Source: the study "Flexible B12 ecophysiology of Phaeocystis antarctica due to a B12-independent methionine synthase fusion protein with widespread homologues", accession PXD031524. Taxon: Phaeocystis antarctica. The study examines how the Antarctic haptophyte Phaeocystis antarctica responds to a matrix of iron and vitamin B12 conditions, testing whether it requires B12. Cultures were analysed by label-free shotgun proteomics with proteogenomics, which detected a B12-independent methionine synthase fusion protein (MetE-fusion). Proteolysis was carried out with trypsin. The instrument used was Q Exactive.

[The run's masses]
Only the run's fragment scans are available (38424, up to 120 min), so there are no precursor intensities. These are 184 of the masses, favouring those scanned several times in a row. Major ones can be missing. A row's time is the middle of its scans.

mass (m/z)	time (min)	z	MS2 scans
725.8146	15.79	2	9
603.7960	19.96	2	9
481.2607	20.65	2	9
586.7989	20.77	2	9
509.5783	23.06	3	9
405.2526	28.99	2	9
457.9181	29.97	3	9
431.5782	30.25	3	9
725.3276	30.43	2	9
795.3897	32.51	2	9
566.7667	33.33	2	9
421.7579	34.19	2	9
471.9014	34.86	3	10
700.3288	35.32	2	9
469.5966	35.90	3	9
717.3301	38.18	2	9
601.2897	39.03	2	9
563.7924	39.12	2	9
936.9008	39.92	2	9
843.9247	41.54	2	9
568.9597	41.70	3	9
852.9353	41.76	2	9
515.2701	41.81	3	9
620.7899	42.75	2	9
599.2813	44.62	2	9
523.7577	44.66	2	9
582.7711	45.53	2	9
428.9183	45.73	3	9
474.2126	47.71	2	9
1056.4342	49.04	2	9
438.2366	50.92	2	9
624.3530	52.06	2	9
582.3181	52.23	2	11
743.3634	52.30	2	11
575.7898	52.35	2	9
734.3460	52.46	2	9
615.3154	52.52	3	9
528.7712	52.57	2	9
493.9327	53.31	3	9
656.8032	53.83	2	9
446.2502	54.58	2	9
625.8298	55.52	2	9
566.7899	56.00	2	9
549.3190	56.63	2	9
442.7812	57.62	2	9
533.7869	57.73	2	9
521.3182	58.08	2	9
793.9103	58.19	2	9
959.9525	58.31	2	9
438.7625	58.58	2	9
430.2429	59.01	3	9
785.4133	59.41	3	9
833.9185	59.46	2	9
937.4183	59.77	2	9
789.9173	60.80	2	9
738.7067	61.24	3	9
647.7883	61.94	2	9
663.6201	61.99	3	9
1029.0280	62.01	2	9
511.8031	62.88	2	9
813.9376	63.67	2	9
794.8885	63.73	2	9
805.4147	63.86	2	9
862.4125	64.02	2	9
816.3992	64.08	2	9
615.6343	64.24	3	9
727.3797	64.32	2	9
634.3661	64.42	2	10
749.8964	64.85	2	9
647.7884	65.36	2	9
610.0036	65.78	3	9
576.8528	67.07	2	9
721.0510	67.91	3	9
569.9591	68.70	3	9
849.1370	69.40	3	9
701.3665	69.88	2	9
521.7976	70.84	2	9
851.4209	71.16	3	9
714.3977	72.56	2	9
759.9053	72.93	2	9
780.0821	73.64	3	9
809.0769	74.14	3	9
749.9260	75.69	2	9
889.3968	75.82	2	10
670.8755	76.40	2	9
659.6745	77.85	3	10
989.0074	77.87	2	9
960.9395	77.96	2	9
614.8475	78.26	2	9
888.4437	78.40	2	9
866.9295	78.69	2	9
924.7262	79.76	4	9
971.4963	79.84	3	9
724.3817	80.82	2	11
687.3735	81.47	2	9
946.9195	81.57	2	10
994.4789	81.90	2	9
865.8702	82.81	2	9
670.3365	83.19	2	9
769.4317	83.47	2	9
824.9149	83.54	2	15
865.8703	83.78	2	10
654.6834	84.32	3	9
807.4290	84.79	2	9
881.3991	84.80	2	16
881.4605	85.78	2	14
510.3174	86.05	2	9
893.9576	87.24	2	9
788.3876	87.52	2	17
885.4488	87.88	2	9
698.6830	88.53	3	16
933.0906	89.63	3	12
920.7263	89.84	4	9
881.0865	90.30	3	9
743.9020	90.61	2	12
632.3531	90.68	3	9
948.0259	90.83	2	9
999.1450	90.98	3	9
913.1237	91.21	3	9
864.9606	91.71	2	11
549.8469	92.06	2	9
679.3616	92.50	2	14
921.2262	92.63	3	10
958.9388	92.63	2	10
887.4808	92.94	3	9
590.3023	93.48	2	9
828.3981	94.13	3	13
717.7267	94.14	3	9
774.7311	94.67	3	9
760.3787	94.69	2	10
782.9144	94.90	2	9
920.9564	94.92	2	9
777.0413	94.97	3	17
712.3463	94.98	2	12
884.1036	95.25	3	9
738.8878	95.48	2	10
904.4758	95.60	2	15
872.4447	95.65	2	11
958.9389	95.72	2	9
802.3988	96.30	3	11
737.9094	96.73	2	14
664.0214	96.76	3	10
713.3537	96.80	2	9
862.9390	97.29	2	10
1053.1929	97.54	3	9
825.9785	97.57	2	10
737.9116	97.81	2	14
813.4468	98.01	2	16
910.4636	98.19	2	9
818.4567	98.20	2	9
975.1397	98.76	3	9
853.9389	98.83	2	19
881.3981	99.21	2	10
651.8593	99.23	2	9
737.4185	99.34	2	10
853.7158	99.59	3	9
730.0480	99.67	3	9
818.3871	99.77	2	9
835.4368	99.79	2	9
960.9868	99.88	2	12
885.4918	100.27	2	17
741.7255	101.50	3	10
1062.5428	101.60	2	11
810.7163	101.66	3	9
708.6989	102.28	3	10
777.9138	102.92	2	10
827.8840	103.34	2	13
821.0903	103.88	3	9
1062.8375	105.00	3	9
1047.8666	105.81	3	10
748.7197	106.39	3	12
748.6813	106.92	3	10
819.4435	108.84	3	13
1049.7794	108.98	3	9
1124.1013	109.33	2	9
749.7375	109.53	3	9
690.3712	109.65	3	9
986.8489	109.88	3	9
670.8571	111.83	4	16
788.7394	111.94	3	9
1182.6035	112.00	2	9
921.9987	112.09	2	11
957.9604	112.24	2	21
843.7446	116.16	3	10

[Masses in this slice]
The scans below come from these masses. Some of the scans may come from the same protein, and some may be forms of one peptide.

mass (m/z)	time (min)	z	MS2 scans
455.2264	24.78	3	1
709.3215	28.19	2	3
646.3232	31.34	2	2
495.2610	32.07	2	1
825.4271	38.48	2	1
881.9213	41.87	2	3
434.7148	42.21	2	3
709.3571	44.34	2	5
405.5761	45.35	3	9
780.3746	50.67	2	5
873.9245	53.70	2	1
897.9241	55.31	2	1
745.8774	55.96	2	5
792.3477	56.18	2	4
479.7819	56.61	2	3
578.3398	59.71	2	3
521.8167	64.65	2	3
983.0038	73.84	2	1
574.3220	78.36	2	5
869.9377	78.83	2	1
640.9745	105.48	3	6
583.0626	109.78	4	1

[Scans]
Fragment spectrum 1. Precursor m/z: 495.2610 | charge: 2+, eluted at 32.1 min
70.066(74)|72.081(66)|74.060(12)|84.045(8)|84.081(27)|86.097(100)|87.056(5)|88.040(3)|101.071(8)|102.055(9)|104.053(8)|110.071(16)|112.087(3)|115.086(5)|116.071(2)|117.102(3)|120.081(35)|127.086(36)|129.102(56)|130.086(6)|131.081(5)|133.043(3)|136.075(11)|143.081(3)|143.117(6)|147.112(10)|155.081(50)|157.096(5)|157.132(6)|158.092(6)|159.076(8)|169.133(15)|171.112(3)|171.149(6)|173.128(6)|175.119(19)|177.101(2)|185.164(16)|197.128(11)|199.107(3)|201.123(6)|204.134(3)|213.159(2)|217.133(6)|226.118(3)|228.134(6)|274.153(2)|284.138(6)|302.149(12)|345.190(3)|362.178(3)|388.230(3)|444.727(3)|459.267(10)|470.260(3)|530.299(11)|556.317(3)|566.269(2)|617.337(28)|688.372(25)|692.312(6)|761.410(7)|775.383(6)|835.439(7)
Identified fragments: 70.066: imm P | 72.081: imm V | 129.102: int. GV-CO | 155.081: b2 | 127.086: a2 | 120.081: imm F | 617.337: y7 | 688.372: y8 | 175.119: y1 | 302.149: b3 | 530.299: y6 | 459.267: y5 | 159.076: int. AS | 835.439: y9 | 284.138: b3-H2O | 228.134: int. AGV | 158.092: y1-NH3 | 131.081: int. AS-CO | 115.086: int. AA-CO | 157.096: int. GV | 388.230: y4 | 112.087: imm R-NH3 | 143.081: int. AA | 274.153: a3
Sequence: GPFASAAGVGR, 0.99
Protein: Uncharacterized protein (PANT1444_LOCUS14181, A0A7S0EWV7)

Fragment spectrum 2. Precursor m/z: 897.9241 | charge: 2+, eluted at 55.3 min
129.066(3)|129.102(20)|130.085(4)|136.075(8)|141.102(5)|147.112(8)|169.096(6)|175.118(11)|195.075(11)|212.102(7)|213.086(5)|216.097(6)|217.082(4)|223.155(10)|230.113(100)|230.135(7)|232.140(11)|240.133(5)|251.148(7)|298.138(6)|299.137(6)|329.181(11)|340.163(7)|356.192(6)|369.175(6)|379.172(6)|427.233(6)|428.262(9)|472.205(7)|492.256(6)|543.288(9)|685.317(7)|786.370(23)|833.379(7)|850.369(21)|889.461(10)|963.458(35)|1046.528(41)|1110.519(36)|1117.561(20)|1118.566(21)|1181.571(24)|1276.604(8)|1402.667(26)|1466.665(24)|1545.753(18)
Identified fragments: 230.113: b2 | 1046.528: y9-CH4SO | 1110.519: y9 | 963.458: y8 | 1402.667: y13-CH4SO | 1181.571: y10 | 1466.665: y13 | 786.370: y7-CH4SO | 1118.566: y10-CH4SO iso1 | 850.369: y7 | 1117.561: y10-CH4SO | 232.140: y2 | 175.118: y1 | 329.181: b3 | 428.262: y4-CH4SO | 543.288: y5-CH4SO | 212.102: b2-H2O | 472.205: int. LNED | 685.317: b7 | 492.256: y4 | 369.175: b4-NH3 | 379.172: y3 | 213.086: b2-NH3
Sequence: TQVGNNAFLNEDLM[Oxidation]GR, 0.99
Protein: Zeta-carotene desaturase, chloroplastic/chromoplastic (PANT1444_LOCUS20762, A0A7S0I513)

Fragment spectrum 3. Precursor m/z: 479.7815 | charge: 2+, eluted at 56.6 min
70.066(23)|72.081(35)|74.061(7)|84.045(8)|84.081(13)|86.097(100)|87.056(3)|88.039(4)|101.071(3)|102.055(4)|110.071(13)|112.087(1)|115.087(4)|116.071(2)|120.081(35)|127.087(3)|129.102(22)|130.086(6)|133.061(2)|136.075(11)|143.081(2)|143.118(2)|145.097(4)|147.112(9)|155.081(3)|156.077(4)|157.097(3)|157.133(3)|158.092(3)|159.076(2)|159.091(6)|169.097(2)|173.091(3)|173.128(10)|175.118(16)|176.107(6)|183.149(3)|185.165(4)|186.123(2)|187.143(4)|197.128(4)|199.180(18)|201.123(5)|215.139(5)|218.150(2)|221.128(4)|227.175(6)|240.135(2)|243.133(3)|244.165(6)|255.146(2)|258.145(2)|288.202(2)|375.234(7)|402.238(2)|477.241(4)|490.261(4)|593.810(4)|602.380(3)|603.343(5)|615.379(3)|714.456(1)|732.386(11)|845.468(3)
Identified fragments: 86.097: imm L/I | 199.180: a2 | 175.118: y1 | 732.386: y6 | 84.045: imm E-H2O | 375.234: y3 | 227.175: b2 | 603.343: y5 | 102.055: imm E | 88.039: imm D | 490.261: y4 | 158.092: y1-NH3 | 845.468: y7 | 288.202: y2 | 112.087: imm R-NH3
Sequence: ILEIDSLR, 0.99
Protein: Protein translocase subunit SecA (secA, G9FI55)

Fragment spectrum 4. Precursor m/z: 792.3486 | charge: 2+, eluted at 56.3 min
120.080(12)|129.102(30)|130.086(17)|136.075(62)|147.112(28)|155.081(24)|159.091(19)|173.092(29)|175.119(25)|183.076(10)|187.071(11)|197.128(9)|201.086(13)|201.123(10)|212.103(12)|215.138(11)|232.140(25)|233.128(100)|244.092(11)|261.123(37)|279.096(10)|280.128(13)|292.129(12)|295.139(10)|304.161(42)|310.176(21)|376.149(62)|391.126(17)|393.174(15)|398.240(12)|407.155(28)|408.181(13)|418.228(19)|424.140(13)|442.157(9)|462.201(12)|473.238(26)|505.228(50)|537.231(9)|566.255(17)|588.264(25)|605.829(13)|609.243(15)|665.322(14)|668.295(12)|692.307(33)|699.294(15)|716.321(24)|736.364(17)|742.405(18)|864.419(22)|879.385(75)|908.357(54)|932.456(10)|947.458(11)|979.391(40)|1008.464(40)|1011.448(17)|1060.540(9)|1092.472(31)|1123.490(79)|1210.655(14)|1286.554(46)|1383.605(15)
Identified fragments: 304.161: y2 | 175.119: y1 | 864.419: y7 | 1011.448: y8 | 736.364: y6 | 566.255: y4 | 665.322: y5 | 120.080: imm F | 187.071: b2 | 947.458: y8-CH4SO | 442.157: b5-H2O | 1060.540: y9-CH4SO
Sequence: EGEGSLM[Oxidation]QAVFDER, 0.90
Protein: Zeta-carotene desaturase, chloroplastic/chromoplastic (PANT1444_LOCUS20762, A0A7S0I513)

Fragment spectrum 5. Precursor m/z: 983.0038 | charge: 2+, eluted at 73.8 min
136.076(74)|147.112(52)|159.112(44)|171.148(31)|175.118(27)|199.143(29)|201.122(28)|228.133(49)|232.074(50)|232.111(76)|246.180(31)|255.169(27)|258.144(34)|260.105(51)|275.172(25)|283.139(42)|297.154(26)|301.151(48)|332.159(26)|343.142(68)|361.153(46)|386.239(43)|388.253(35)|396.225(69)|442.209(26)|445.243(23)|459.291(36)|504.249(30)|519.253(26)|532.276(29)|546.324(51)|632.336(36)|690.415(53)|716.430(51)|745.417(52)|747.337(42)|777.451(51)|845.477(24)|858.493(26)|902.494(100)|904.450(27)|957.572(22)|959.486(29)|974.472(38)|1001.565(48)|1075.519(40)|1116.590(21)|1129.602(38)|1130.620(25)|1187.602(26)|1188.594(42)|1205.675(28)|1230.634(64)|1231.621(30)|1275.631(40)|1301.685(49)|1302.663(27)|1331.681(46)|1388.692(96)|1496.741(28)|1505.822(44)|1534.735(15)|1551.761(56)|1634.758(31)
Identified fragments: 902.494: y9 | 1388.692: y14 | 136.076: imm Y | 396.225: b5-H2O | 1230.634: y12 | 1551.761: y15 | 147.112: y1 | 716.430: y7 | 546.324: y5 | 1301.685: y13 | 228.133: int. GGL | 1001.565: y10 | 301.151: b4 | 159.112: a2 | 283.139: b4-H2O | 974.472: p-NH3(2+) | 459.291: y4 | 388.253: y3 | 258.144: y2-NH3 | 201.122: int. LS | 275.172: y2 | 845.477: y8 | 1116.590: y11 | 1534.735: y15-NH3
Sequence: SVGGLYSANDVGEGLSALQK, 0.90
Protein: Glutaredoxin domain-containing protein (PANT1444_LOCUS5280, A0A7S0HBS5)
Probably mixed in: C[Carbamidomethyl]VTVGDKDVTISPSFLVK, charge 2, m/z 983.02; its peaks: 246.180: y2 | 260.105: b2 | 361.153: b3 | 690.415: y6 | 777.451: y7 | 1188.594: b11 | 1205.675: y11 | 1275.631: b12 | 1505.822: y14

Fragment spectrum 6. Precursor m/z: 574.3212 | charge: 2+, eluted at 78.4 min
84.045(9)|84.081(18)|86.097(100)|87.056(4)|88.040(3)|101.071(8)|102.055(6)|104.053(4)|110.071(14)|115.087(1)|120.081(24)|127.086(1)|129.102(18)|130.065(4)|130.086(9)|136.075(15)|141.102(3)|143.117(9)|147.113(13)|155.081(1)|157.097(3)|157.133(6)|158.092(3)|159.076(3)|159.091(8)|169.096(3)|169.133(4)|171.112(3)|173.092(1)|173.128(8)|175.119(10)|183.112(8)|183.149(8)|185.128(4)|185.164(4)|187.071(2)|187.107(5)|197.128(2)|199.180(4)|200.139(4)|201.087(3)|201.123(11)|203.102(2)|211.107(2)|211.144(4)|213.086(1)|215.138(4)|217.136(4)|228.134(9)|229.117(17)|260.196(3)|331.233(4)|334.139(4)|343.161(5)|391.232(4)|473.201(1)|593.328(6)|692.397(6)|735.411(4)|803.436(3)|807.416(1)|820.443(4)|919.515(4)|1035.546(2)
Identified fragments: 86.097: imm L/I | 120.081: imm F | 129.102: y1-H2O | 84.081: imm K-NH3 | 229.117: b2 | 147.113: y1 | 201.123: a2 | 130.086: y1-NH3 | 228.134: int. VQ | 84.045: imm Q-NH3 | 101.071: imm Q | 157.133: int. AL-CO | 593.328: y5 | 692.397: y6 | 343.161: int. DVQ | 334.139: int. FDA | 331.233: y3 | 200.139: int. VQ-CO | 185.128: int. AL | 919.515: y8 | 88.040: imm D | 159.076: int. DA-CO | 260.196: y2 | 211.107: b2-H2O | 187.071: int. DA
Sequence: IDVQVFDALK, 0.99
Protein: threonine--tRNA ligase (PANT1444_LOCUS21750, A0A7S0I657)

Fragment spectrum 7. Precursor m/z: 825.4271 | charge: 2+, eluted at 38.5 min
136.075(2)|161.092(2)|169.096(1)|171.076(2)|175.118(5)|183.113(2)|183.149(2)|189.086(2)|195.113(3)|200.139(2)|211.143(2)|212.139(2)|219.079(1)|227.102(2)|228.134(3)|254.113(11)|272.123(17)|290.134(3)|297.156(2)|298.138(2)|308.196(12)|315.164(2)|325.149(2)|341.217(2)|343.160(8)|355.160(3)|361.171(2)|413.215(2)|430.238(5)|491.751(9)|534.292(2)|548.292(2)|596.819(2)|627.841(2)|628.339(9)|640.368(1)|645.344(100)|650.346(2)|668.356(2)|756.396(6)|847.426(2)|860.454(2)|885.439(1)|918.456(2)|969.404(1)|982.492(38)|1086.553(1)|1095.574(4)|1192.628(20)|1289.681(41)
Identified fragments: 645.344: y13(2+) | 1289.681: y13 | 982.492: y10 | 1192.628: y12 | 272.123: b3-H2O | 308.196: int. PPL | 628.339: y6 | 491.751: y10(2+) | 343.160: b4-H2O | 756.396: y8 | 175.118: y1 | 430.238: y4 | 1095.574: y11 | 195.113: int. PP | 290.134: b3 | 355.160: int. PEGA | 668.356: b7 | 183.149: int. PL-CO | 189.086: b2 | 171.076: b2-H2O | 596.819: y12(2+) | 650.346: b7-H2O | 534.292: int. PPLPE | 548.292: y11(2+) | 361.171: b4 | 413.215: y4-NH3 | 161.092: a2 | 227.102: int. PE | 211.143: int. PL | 169.096: int. AP | 885.439: y9 | 640.368: a7
Sequence: STTAPPLPEGAPTPSAR, 0.99
Protein: Ketosynthase family 3 (KS3) domain-containing protein (PANT1444_LOCUS18837, A0A7S0NDG9)

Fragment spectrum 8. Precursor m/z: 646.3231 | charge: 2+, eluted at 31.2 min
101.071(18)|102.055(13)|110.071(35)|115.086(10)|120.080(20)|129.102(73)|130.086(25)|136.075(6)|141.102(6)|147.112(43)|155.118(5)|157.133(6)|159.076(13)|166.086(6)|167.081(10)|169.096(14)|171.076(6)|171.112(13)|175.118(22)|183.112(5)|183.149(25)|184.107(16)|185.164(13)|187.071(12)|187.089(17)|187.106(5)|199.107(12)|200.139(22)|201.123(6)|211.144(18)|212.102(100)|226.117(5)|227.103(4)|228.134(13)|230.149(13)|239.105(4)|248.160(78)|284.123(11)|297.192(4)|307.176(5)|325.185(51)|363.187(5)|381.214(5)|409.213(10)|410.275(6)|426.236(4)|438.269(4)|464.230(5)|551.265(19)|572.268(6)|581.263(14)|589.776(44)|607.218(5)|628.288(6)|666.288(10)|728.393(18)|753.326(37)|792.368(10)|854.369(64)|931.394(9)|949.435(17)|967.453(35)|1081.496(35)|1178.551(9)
Identified fragments: 212.102: int. PN | 248.160: y2 | 129.102: y1-H2O | 854.369: y8 | 325.185: b3 | 589.776: y11(2+) | 147.112: y1 | 753.326: y7 | 1081.496: y10 | 967.453: y9 | 130.086: y1-NH3 | 183.149: a2 | 200.139: int. NL-CO | 551.265: y5 | 211.144: b2 | 949.435: y9-H2O | 184.107: int. PN-CO | 581.263: y11-NH3(2+) | 230.149: y2-H2O | 228.134: int. NL | 666.288: y6 | 1178.551: y11 | 410.275: a4 | 628.288: int. PNLTSD | 363.187: y3 | 464.230: y4 | 307.176: b3-H2O | 297.192: a3 | 426.236: int. PNLT | 438.269: b4
Sequence: IPNLTSDSTDTK, 0.75

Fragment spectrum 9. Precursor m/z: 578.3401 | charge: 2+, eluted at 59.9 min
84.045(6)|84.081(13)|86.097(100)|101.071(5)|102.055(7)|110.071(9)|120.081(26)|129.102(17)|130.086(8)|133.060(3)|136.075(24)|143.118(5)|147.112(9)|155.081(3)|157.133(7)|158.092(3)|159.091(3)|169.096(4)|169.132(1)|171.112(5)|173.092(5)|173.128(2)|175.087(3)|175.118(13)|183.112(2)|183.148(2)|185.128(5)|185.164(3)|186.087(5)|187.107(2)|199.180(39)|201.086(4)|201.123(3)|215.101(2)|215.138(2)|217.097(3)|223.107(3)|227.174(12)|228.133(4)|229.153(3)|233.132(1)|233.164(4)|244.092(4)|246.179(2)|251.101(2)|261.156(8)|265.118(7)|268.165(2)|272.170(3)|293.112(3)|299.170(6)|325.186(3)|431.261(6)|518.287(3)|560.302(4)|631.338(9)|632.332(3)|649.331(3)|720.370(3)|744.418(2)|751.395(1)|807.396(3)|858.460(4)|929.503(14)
Identified fragments: 86.097: imm L/I | 199.180: a2 | 129.102: y1-H2O | 929.503: y10 | 84.081: imm K-NH3 | 227.174: b2 | 147.112: y1 | 631.338: y7 | 261.156: y3 | 130.086: y1-NH3 | 102.055: imm E | 157.133: int. IA-CO | 84.045: imm E-H2O | 431.261: y5 | 299.170: int. IAN | 173.092: int. AE-CO | 143.118: int. GL-CO | 171.112: int. GL | 185.128: int. IA | 186.087: int. AN | 560.302: y6 | 858.460: y9 | 201.086: int. AE | 228.133: int. NL | 158.092: int. AN-CO | 744.418: y8 | 187.107: y2-NH3
Sequence: LIANLAEGLGGK, 0.99
Protein: Uroporphyrinogen decarboxylase (PANT1444_LOCUS8343, A0A7S0HFN3)

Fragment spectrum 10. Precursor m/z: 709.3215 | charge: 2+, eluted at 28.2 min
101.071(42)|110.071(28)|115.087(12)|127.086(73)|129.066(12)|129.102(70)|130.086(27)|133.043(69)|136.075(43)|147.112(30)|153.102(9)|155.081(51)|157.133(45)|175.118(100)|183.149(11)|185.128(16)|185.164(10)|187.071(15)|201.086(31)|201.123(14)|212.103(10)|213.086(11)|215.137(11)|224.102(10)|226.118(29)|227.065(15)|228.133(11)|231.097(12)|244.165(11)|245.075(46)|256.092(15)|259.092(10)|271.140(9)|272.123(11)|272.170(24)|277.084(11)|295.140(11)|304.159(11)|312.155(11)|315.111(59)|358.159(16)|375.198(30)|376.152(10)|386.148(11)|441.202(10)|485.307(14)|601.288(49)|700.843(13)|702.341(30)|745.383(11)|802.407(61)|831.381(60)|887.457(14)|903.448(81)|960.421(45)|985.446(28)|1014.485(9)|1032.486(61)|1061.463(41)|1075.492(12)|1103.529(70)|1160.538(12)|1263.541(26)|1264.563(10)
Identified fragments: 175.118: y1 | 903.448: y8 | 127.086: a2 | 1103.529: y10 | 133.043: imm C(cam) | 1032.486: y9 | 802.407: y7 | 315.111: b3 | 155.081: b2 | 101.071: imm Q | 745.383: y6 | 386.148: b4 | 304.159: y2 | 1014.485: y9-H2O
Sequence: GPC[Carbamidomethyl]AETGEQALER, 0.99
Protein: ABC-2 type transporter transmembrane domain-containing protein (PANT1444_LOCUS17502, A0A7S0HWQ3)
Probably mixed in: EDLTEETPEAER, charge 2, m/z 709.82; its peaks: 245.075: b2 | 358.159: b3 | 375.198: y3 | 601.288: y5 | 702.341: y6 | 831.381: y7 | 960.421: y8

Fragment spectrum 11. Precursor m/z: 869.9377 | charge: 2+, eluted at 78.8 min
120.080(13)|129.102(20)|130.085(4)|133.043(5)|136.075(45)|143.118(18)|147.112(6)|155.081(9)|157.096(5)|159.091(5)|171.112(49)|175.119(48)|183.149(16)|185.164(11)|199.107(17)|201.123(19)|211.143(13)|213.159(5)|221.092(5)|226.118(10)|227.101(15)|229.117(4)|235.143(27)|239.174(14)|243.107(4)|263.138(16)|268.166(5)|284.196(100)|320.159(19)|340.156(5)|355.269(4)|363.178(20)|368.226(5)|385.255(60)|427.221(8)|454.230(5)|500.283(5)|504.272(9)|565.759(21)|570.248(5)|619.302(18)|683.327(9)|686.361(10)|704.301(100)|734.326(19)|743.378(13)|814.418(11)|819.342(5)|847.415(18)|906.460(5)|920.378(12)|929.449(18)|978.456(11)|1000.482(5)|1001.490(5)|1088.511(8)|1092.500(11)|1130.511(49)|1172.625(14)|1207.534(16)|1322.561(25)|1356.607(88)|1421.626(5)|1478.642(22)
Identified fragments: 284.196: b3 | 704.301: y6 | 1356.607: y12 | 1130.511: y10 | 171.112: b2 | 175.119: y1 | 565.759: y10(2+) | 363.178: y3 | 143.118: a2 | 199.107: int. PE-CO | 183.149: int. PL-CO | 227.101: int. PE | 211.143: int. PL | 920.378: y8 | 185.164: int. LV-CO | 427.221: int. PLTD | 213.159: int. LV
Sequence: GILVPEPLTDPEDMGR, 0.99
Protein: Uroporphyrinogen decarboxylase (PANT1444_LOCUS8343, A0A7S0HFN3)

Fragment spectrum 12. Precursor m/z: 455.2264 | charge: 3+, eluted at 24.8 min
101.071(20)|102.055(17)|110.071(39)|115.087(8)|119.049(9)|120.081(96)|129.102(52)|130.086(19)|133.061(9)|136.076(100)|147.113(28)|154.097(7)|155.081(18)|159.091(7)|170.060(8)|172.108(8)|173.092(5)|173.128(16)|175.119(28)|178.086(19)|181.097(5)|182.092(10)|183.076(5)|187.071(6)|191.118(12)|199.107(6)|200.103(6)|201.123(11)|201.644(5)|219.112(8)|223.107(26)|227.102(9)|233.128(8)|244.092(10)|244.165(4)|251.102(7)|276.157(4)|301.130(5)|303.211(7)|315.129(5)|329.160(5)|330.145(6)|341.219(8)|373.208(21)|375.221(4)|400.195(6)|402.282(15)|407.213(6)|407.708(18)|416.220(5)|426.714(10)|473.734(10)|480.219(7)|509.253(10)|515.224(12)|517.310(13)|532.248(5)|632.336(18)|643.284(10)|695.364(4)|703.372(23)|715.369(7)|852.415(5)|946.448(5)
Identified fragments: 120.081: imm F | 175.119: y1 | 703.372: y6 | 101.071: a1 | 632.336: y5 | 407.708: y7-NH3(2+) | 402.282: y3 | 517.310: y4 | 515.224: b5-H2O | 473.734: y8(2+) | 182.092: b2-H2O | 509.253: y9(2+) | 643.284: b6-H2O | 172.108: a2 | 303.211: y2 | 407.213: y7-H2O(2+) | 200.103: b2 | 400.195: b4-H2O | 330.145: b3-NH3 | 201.644: y3(2+) | 315.129: int. ADQ | 946.448: y8 | 183.076: b2-NH3 | 416.220: y7(2+) | 329.160: b3-H2O
Sequence: QAFADQADDVKR, 0.99
Protein: Calponin-homology (CH) domain-containing protein (PANT1444_LOCUS19123, A0A7S0I0Z6)

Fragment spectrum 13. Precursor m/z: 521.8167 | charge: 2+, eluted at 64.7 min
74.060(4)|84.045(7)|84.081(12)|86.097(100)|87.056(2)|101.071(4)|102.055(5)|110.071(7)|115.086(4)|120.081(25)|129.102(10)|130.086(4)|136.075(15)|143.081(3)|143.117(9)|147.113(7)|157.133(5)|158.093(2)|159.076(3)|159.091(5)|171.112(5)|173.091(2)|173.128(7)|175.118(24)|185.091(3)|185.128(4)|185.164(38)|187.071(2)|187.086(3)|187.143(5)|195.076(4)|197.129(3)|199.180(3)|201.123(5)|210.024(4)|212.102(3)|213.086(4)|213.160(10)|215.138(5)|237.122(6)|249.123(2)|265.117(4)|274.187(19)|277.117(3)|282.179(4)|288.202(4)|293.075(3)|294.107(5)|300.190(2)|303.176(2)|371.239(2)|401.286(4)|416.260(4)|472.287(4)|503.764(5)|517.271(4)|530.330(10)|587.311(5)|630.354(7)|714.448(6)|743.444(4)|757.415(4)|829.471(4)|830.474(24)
Identified fragments: 86.097: imm L/I | 185.164: a2 | 830.474: y7 | 175.118: y1 | 274.187: y2 | 213.160: b2 | 173.128: int. SI-CO | 630.354: y5 | 84.045: imm Q-NH3 | 201.123: int. SI | 101.071: imm Q | 282.179: b3-H2O | 517.271: y4 | 743.444: y6 | 158.093: y1-NH3 | 300.190: b3
Sequence: LVSILQDVR, 0.99
Protein: alanine--tRNA ligase (PANT1444_LOCUS16739, A0A7S0HVX7)
Probably mixed in: NPDALELLR, charge 2, m/z 520.79; its peaks: 212.102: b2 | 288.202: y2 | 401.286: y3 | 530.330: y4 | 714.448: y6 | 829.471: y7

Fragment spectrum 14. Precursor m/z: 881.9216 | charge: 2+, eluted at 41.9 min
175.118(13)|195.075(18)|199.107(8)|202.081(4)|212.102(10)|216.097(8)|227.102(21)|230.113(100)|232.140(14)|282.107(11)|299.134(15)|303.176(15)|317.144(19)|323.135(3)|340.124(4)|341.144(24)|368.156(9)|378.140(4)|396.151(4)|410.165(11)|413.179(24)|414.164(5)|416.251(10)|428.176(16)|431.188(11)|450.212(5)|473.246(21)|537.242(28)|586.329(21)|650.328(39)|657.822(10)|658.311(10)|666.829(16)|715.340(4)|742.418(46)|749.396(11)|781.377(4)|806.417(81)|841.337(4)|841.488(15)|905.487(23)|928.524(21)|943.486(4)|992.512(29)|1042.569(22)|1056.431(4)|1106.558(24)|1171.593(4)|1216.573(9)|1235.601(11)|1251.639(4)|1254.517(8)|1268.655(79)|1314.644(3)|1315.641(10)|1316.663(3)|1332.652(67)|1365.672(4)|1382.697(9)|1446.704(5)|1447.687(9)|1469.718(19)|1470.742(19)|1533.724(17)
Identified fragments: 230.113: b3 | 1332.652: y12 | 413.179: b6-H2O | 317.144: b4 | 1533.724: y15 | 666.829: y12(2+) | 299.134: b4-H2O | 232.140: y2 | 175.118: y1 | 431.188: b6 | 1315.641: y12-NH3 | 657.822: y12-H2O(2+) | 212.102: b3-H2O | 658.311: y12-NH3(2+) | 216.097: int. ASG | 1446.704: y14 | 202.081: int. SGG | 715.340: y14-NH3(2+) | 1314.644: y12-H2O
Sequence: SAASGGEGVFC[Carbamidomethyl]IKH[Oxidation]GGGR, 0.25
Protein: WRKY19-like zinc finger domain-containing protein (PANT1444_LOCUS4738, A0A7S0HB24), if the peptide is right

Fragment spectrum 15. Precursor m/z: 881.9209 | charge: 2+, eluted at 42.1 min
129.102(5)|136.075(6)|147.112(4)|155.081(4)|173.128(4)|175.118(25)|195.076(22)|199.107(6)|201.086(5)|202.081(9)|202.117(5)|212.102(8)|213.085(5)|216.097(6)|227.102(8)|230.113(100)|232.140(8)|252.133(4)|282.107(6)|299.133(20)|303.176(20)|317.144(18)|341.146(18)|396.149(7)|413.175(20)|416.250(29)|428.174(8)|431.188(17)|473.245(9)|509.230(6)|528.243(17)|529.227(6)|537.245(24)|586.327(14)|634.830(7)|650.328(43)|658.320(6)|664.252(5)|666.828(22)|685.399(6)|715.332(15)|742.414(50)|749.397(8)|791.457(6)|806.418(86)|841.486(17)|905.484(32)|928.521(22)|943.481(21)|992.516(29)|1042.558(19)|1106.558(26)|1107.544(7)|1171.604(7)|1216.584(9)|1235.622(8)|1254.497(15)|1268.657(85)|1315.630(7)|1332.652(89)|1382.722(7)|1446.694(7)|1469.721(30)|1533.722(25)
Identified fragments: 230.113: b3 | 1332.652: y12 | 1533.722: y15 | 175.118: y1 | 666.828: y12(2+) | 299.133: b4-H2O | 413.175: b6-H2O | 317.144: b4 | 431.188: b6 | 715.332: y14-NH3(2+) | 202.081: int. SGG | 232.140: y2 | 212.102: b3-H2O | 1446.694: y14 | 1315.630: y12-NH3 | 658.320: y12-NH3(2+) | 216.097: int. ASG | 202.117: a3
Sequence: SAASGGEGVFC[Carbamidomethyl]IKH[Oxidation]GGGR, 0.35
Protein: WRKY19-like zinc finger domain-containing protein (PANT1444_LOCUS4738, A0A7S0HB24), if the peptide is right

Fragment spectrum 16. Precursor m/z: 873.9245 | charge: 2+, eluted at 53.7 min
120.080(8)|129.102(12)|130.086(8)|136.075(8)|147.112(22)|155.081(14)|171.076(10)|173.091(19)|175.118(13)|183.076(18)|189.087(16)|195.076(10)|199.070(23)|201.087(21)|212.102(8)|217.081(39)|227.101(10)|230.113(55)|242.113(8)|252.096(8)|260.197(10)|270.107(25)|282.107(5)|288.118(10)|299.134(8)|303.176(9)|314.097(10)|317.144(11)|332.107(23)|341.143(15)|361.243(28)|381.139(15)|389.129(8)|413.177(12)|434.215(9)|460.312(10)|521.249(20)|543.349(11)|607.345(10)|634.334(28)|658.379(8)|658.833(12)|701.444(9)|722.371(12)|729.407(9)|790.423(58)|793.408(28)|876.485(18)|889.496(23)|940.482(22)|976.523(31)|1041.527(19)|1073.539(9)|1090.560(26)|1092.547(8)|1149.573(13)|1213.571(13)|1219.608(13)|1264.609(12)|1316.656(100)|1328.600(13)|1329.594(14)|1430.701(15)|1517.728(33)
Identified fragments: 1316.656: y12 | 230.113: b3 | 1517.728: y15 | 1430.701: y14 | 175.118: y1 | 1264.609: b13 | 413.177: b6-H2O | 658.833: y12(2+) | 317.144: b4 | 299.134: b4-H2O | 212.102: b3-H2O | 120.080: imm F
Sequence: SAASGGEGVFC[Carbamidomethyl]IKHGGGR, 0.90
Protein: WRKY19-like zinc finger domain-containing protein (PANT1444_LOCUS4738, A0A7S0HB24)

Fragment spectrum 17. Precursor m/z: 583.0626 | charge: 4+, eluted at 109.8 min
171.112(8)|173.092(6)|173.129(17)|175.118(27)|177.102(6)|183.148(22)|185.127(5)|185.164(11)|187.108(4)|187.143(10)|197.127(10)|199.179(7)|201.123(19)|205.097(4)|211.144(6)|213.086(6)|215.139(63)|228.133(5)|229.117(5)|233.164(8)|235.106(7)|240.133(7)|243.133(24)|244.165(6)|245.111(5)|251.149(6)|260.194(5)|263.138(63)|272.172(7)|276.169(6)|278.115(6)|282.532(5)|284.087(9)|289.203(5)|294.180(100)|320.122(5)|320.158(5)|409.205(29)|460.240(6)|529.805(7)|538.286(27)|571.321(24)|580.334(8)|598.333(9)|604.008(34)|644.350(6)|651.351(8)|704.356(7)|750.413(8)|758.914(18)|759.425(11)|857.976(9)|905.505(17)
Identified fragments: none
Sequence: unassigned

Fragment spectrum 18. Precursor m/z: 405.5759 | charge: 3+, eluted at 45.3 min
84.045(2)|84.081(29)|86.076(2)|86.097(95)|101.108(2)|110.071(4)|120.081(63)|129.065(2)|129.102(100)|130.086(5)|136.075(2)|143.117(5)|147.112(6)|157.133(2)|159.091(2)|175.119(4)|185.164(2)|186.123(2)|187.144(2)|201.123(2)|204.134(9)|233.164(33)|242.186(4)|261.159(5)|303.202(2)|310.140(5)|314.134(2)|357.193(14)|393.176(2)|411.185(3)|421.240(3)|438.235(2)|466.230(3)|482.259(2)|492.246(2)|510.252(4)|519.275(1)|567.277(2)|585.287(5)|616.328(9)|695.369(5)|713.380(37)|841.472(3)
Identified fragments: 129.102: y1-H2O | 86.097: imm L/I | 120.081: imm F | 713.380: y7 | 233.164: a2 | 84.081: imm K-NH3 | 357.193: y7(2+) | 616.328: y6 | 204.134: y2 | 147.112: y1 | 695.369: y7-H2O | 261.159: b2 | 130.086: y1-NH3 | 310.140: int. PPD | 242.186: int. IK | 510.252: int. PPDTV | 411.185: int. PPDT | 841.472: y8 | 421.240: y8(2+) | 186.123: y2-H2O | 201.123: int. TV | 314.134: int. PDT | 101.108: imm K | 303.202: y3 | 567.277: int. PPDTVG | 438.235: int. KPPD | 519.275: y5
Sequence: LFIKPPDTVGK, 0.99
Protein: Uncharacterized protein (PANT1444_LOCUS7594, A0A7S0EHN4)

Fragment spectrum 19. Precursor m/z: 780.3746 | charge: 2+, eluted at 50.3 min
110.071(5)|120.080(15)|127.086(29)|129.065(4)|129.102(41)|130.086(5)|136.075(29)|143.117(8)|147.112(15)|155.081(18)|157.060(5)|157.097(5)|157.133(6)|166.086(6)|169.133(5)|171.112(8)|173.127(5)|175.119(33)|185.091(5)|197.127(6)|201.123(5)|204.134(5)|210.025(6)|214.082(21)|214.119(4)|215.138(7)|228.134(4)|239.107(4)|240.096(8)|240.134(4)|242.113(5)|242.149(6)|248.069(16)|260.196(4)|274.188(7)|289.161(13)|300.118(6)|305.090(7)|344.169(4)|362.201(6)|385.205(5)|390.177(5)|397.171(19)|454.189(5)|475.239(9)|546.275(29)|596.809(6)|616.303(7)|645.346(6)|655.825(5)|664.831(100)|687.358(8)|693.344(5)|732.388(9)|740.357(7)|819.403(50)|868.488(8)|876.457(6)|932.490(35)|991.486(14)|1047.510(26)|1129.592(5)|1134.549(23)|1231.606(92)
Identified fragments: 664.831: y12(2+) | 1231.606: y11 | 819.403: y7 | 932.490: y8 | 175.119: y1 | 127.086: int. GP-CO | 546.275: y4 | 1047.510: y9 | 1134.549: y10 | 214.082: b3-H2O | 397.171: int. PPSD | 155.081: int. GP | 289.161: y2 | 732.388: y6 | 475.239: y3 | 171.112: int. VA | 143.117: int. VA-CO | 616.303: y11(2+) | 645.346: y5 | 300.118: int. PSD | 157.097: int. PS-CO | 173.127: int. IS-CO | 655.825: y12-H2O(2+) | 693.344: y13(2+) | 157.060: b2-H2O | 201.123: int. IS | 185.091: int. PS | 242.113: int. SGP
Sequence: SSGPPSDISSVAWNR, 0.99
Protein: Sec16 Sec23-binding domain-containing protein (PANT1444_LOCUS15720, A0A6T7T6A7)

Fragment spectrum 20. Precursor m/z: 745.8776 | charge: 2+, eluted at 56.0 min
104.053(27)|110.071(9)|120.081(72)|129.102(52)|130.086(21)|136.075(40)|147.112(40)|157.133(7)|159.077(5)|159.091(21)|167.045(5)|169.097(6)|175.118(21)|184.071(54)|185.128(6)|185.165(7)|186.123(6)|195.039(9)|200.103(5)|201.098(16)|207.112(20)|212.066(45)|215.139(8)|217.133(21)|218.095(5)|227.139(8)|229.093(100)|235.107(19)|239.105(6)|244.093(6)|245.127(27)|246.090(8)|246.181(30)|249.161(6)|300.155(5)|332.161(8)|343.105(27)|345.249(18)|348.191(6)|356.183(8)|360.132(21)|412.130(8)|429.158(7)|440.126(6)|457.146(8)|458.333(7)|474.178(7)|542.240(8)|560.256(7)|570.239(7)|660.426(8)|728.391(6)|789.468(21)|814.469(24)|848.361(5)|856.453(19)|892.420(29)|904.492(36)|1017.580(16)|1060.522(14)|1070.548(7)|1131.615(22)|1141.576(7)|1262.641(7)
Identified fragments: 229.093: b2 | 129.102: y1-H2O | 212.066: b2-NH3 | 147.112: y1 | 904.492: y8 | 246.181: y2 | 343.105: b3-NH3 | 104.053: imm M | 1131.615: y10 | 360.132: b3 | 789.468: y7 | 130.086: y1-NH3 | 345.249: y3 | 1017.580: y9 | 201.098: a2 | 246.090: int. NM | 660.426: y6 | 215.139: int. TL | 457.146: b4-NH3 | 1262.641: y11 | 474.178: b4 | 458.333: y4 | 570.239: b5-NH3 | 218.095: int. NM-CO
Sequence: NNMNLDETTLVVK, 0.99
Protein: Large ribosomal subunit protein uL22c (rpl22, G9FI68)

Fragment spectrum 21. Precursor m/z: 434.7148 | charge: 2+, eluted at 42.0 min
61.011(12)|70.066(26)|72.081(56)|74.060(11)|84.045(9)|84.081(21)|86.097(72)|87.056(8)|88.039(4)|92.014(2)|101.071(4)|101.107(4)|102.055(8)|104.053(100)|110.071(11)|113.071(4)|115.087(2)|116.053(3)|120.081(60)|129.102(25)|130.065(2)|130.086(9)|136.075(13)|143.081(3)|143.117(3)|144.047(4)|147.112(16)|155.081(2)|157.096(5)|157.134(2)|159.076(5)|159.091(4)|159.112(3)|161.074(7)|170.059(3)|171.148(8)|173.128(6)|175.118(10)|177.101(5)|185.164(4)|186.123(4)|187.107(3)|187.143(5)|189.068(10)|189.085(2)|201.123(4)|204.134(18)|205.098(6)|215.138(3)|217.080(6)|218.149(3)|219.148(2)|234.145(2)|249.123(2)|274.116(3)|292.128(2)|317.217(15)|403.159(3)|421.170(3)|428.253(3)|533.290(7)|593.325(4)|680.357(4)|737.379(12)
Identified fragments: 104.053: imm M | 86.097: imm L/I | 120.081: imm F | 129.102: y1-H2O | 84.081: imm K-NH3 | 204.134: y2 | 147.112: y1 | 317.217: y3 | 737.379: y7 | 189.068: b2 | 130.086: y1-NH3 | 84.045: imm E-H2O | 102.055: imm E | 533.290: y5 | 161.074: a2 | 217.080: int. SE | 205.098: int. GF | 177.101: int. GF-CO | 186.123: y2-H2O | 101.107: imm K | 680.357: y6 | 187.107: y2-NH3 | 421.170: int. GFSE | 428.253: y4-H2O | 274.116: int. GFS-H2O | 189.085: int. SE-CO | 292.128: int. GFS
Sequence: MGFSELGK, 0.99
Protein: Uncharacterized protein (PANT1444_LOCUS7594, A0A7S0EHN4)

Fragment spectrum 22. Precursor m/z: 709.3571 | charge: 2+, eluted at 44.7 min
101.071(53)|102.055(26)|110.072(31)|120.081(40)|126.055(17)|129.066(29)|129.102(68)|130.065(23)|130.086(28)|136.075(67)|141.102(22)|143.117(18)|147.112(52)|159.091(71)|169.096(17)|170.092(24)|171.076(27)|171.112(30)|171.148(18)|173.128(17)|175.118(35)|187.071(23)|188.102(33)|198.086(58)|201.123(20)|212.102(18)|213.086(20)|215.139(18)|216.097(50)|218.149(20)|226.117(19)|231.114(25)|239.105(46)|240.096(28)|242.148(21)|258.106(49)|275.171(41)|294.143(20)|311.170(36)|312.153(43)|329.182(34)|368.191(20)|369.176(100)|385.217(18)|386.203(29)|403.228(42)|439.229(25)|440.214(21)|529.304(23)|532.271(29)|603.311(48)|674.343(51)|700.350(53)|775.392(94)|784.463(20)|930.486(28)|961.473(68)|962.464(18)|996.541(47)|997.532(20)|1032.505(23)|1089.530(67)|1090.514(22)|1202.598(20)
Identified fragments: 136.075: imm Y | 101.071: a1 | 258.106: b2 | 996.541: y10 | 175.118: y1 | 240.096: b2-H2O | 102.055: imm E | 529.304: y5 | 784.463: y8
Sequence: QEYPDAALPVASR as its M+1 isotope, 0.70
Protein: SGF29 C-terminal domain-containing protein (PANT1444_LOCUS13253, A0A7S0EU81), if the peptide is right

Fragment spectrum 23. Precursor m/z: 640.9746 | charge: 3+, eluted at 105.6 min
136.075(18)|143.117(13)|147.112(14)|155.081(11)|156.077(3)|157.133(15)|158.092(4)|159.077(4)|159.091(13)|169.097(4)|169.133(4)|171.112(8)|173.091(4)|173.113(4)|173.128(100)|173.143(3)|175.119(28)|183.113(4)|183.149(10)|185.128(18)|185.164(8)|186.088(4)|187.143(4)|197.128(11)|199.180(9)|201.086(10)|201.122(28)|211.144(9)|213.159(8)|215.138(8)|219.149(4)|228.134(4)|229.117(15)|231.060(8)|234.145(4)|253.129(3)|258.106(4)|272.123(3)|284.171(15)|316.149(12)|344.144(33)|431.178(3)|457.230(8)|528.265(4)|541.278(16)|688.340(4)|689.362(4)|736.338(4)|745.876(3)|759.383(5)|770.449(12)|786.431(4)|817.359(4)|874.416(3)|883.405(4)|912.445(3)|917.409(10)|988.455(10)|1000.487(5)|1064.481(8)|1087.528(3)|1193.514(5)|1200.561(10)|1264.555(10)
Identified fragments: 173.128: a2 | 344.144: int. IDD | 201.122: b2 | 541.278: y5 | 284.171: y2 | 147.112: y1 | 316.149: b3 | 1200.561: y11-CH4SO | 917.409: y8 | 1264.555: y11 | 457.230: int. IDDL | 1064.481: y9 | 1000.487: y9-CH4SO | 1193.514: y10 | 183.113: b2-H2O | 258.106: int. AAD | 1087.528: b10-H2O | 431.178: b4 | 745.876: y13(2+)
Sequence: SIDDLIAEFTQM[Oxidation]AADHK, 0.90
Protein: threonine--tRNA ligase (PANT1444_LOCUS21750, A0A7S0I657)

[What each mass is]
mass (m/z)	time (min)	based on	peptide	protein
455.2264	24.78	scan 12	QAFADQADDVKR	Calponin-homology (CH) domain-containing protein (A0A7S0I0Z6)
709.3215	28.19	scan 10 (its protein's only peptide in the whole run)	GPC[Carbamidomethyl]AETGEQALER	ABC-2 type transporter transmembrane domain-containing protein (A0A7S0HWQ3) (rests on one peptide)
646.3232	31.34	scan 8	IPNLTSDSTDTK (uncertain)	-
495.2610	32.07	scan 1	GPFASAAGVGR	Uncharacterized protein (A0A7S0EWV7)
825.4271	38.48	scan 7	STTAPPLPEGAPTPSAR	Ketosynthase family 3 (KS3) domain-containing protein (A0A7S0NDG9)
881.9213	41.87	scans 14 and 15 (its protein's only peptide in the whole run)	SAASGGEGVFC[Carbamidomethyl]IKH[Oxidation]GGGR (only a guess)	WRKY19-like zinc finger domain-containing protein (A0A7S0HB24), if the peptide is right (rests on one peptide)
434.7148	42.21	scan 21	MGFSELGK	Uncharacterized protein (A0A7S0EHN4)
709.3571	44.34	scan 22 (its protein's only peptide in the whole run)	QEYPDAALPVASR as its M+1 isotope (uncertain)	SGF29 C-terminal domain-containing protein (A0A7S0EU81), if the peptide is right (rests on one peptide)
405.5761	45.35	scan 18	LFIKPPDTVGK	Uncharacterized protein (A0A7S0EHN4)
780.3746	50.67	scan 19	SSGPPSDISSVAWNR	Sec16 Sec23-binding domain-containing protein (A0A6T7T6A7)
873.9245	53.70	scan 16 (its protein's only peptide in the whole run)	SAASGGEGVFC[Carbamidomethyl]IKHGGGR	WRKY19-like zinc finger domain-containing protein (A0A7S0HB24) (rests on one peptide)
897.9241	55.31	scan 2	TQVGNNAFLNEDLM[Oxidation]GR	Zeta-carotene desaturase, chloroplastic/chromoplastic (A0A7S0I513)
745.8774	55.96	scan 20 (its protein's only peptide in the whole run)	NNMNLDETTLVVK	rpl22 (rests on one peptide)
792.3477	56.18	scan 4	EGEGSLM[Oxidation]QAVFDER	Zeta-carotene desaturase, chloroplastic/chromoplastic (A0A7S0I513)
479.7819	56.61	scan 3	ILEIDSLR	secA
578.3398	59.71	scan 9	LIANLAEGLGGK	Uroporphyrinogen decarboxylase (A0A7S0HFN3)
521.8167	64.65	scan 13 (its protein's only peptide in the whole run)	LVSILQDVR	alanine--tRNA ligase (A0A7S0HVX7) (rests on one peptide)
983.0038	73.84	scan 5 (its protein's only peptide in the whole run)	SVGGLYSANDVGEGLSALQK	Glutaredoxin domain-containing protein (A0A7S0HBS5) (rests on one peptide)
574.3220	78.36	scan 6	IDVQVFDALK	threonine--tRNA ligase (A0A7S0I657)
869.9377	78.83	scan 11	GILVPEPLTDPEDMGR	Uroporphyrinogen decarboxylase (A0A7S0HFN3)
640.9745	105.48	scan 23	SIDDLIAEFTQM[Oxidation]AADHK	threonine--tRNA ligase (A0A7S0I657)
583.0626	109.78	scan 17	unassigned	-

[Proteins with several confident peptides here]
- Scans 2 and 4: 2 peptides of Zeta-carotene desaturase, chloroplastic/chromoplastic (PANT1444_LOCUS20762, A0A7S0I513). These scans cover residues 61-76 and 462-475 of its 588 residues.
- Scans 6 and 23: 2 peptides of threonine--tRNA ligase (PANT1444_LOCUS21750, A0A7S0I657). These scans cover residues 148-157 and 323-339 of its 339 residues.
- Scans 9 and 11: 2 peptides of Uroporphyrinogen decarboxylase (PANT1444_LOCUS8343, A0A7S0HFN3). These scans cover residues 142-157 and 372-383 of its 431 residues.
- Scans 18 and 21: 2 peptides of Uncharacterized protein (PANT1444_LOCUS7594, A0A7S0EHN4). These scans cover residues 667-677 and 687-694 of its 724 residues.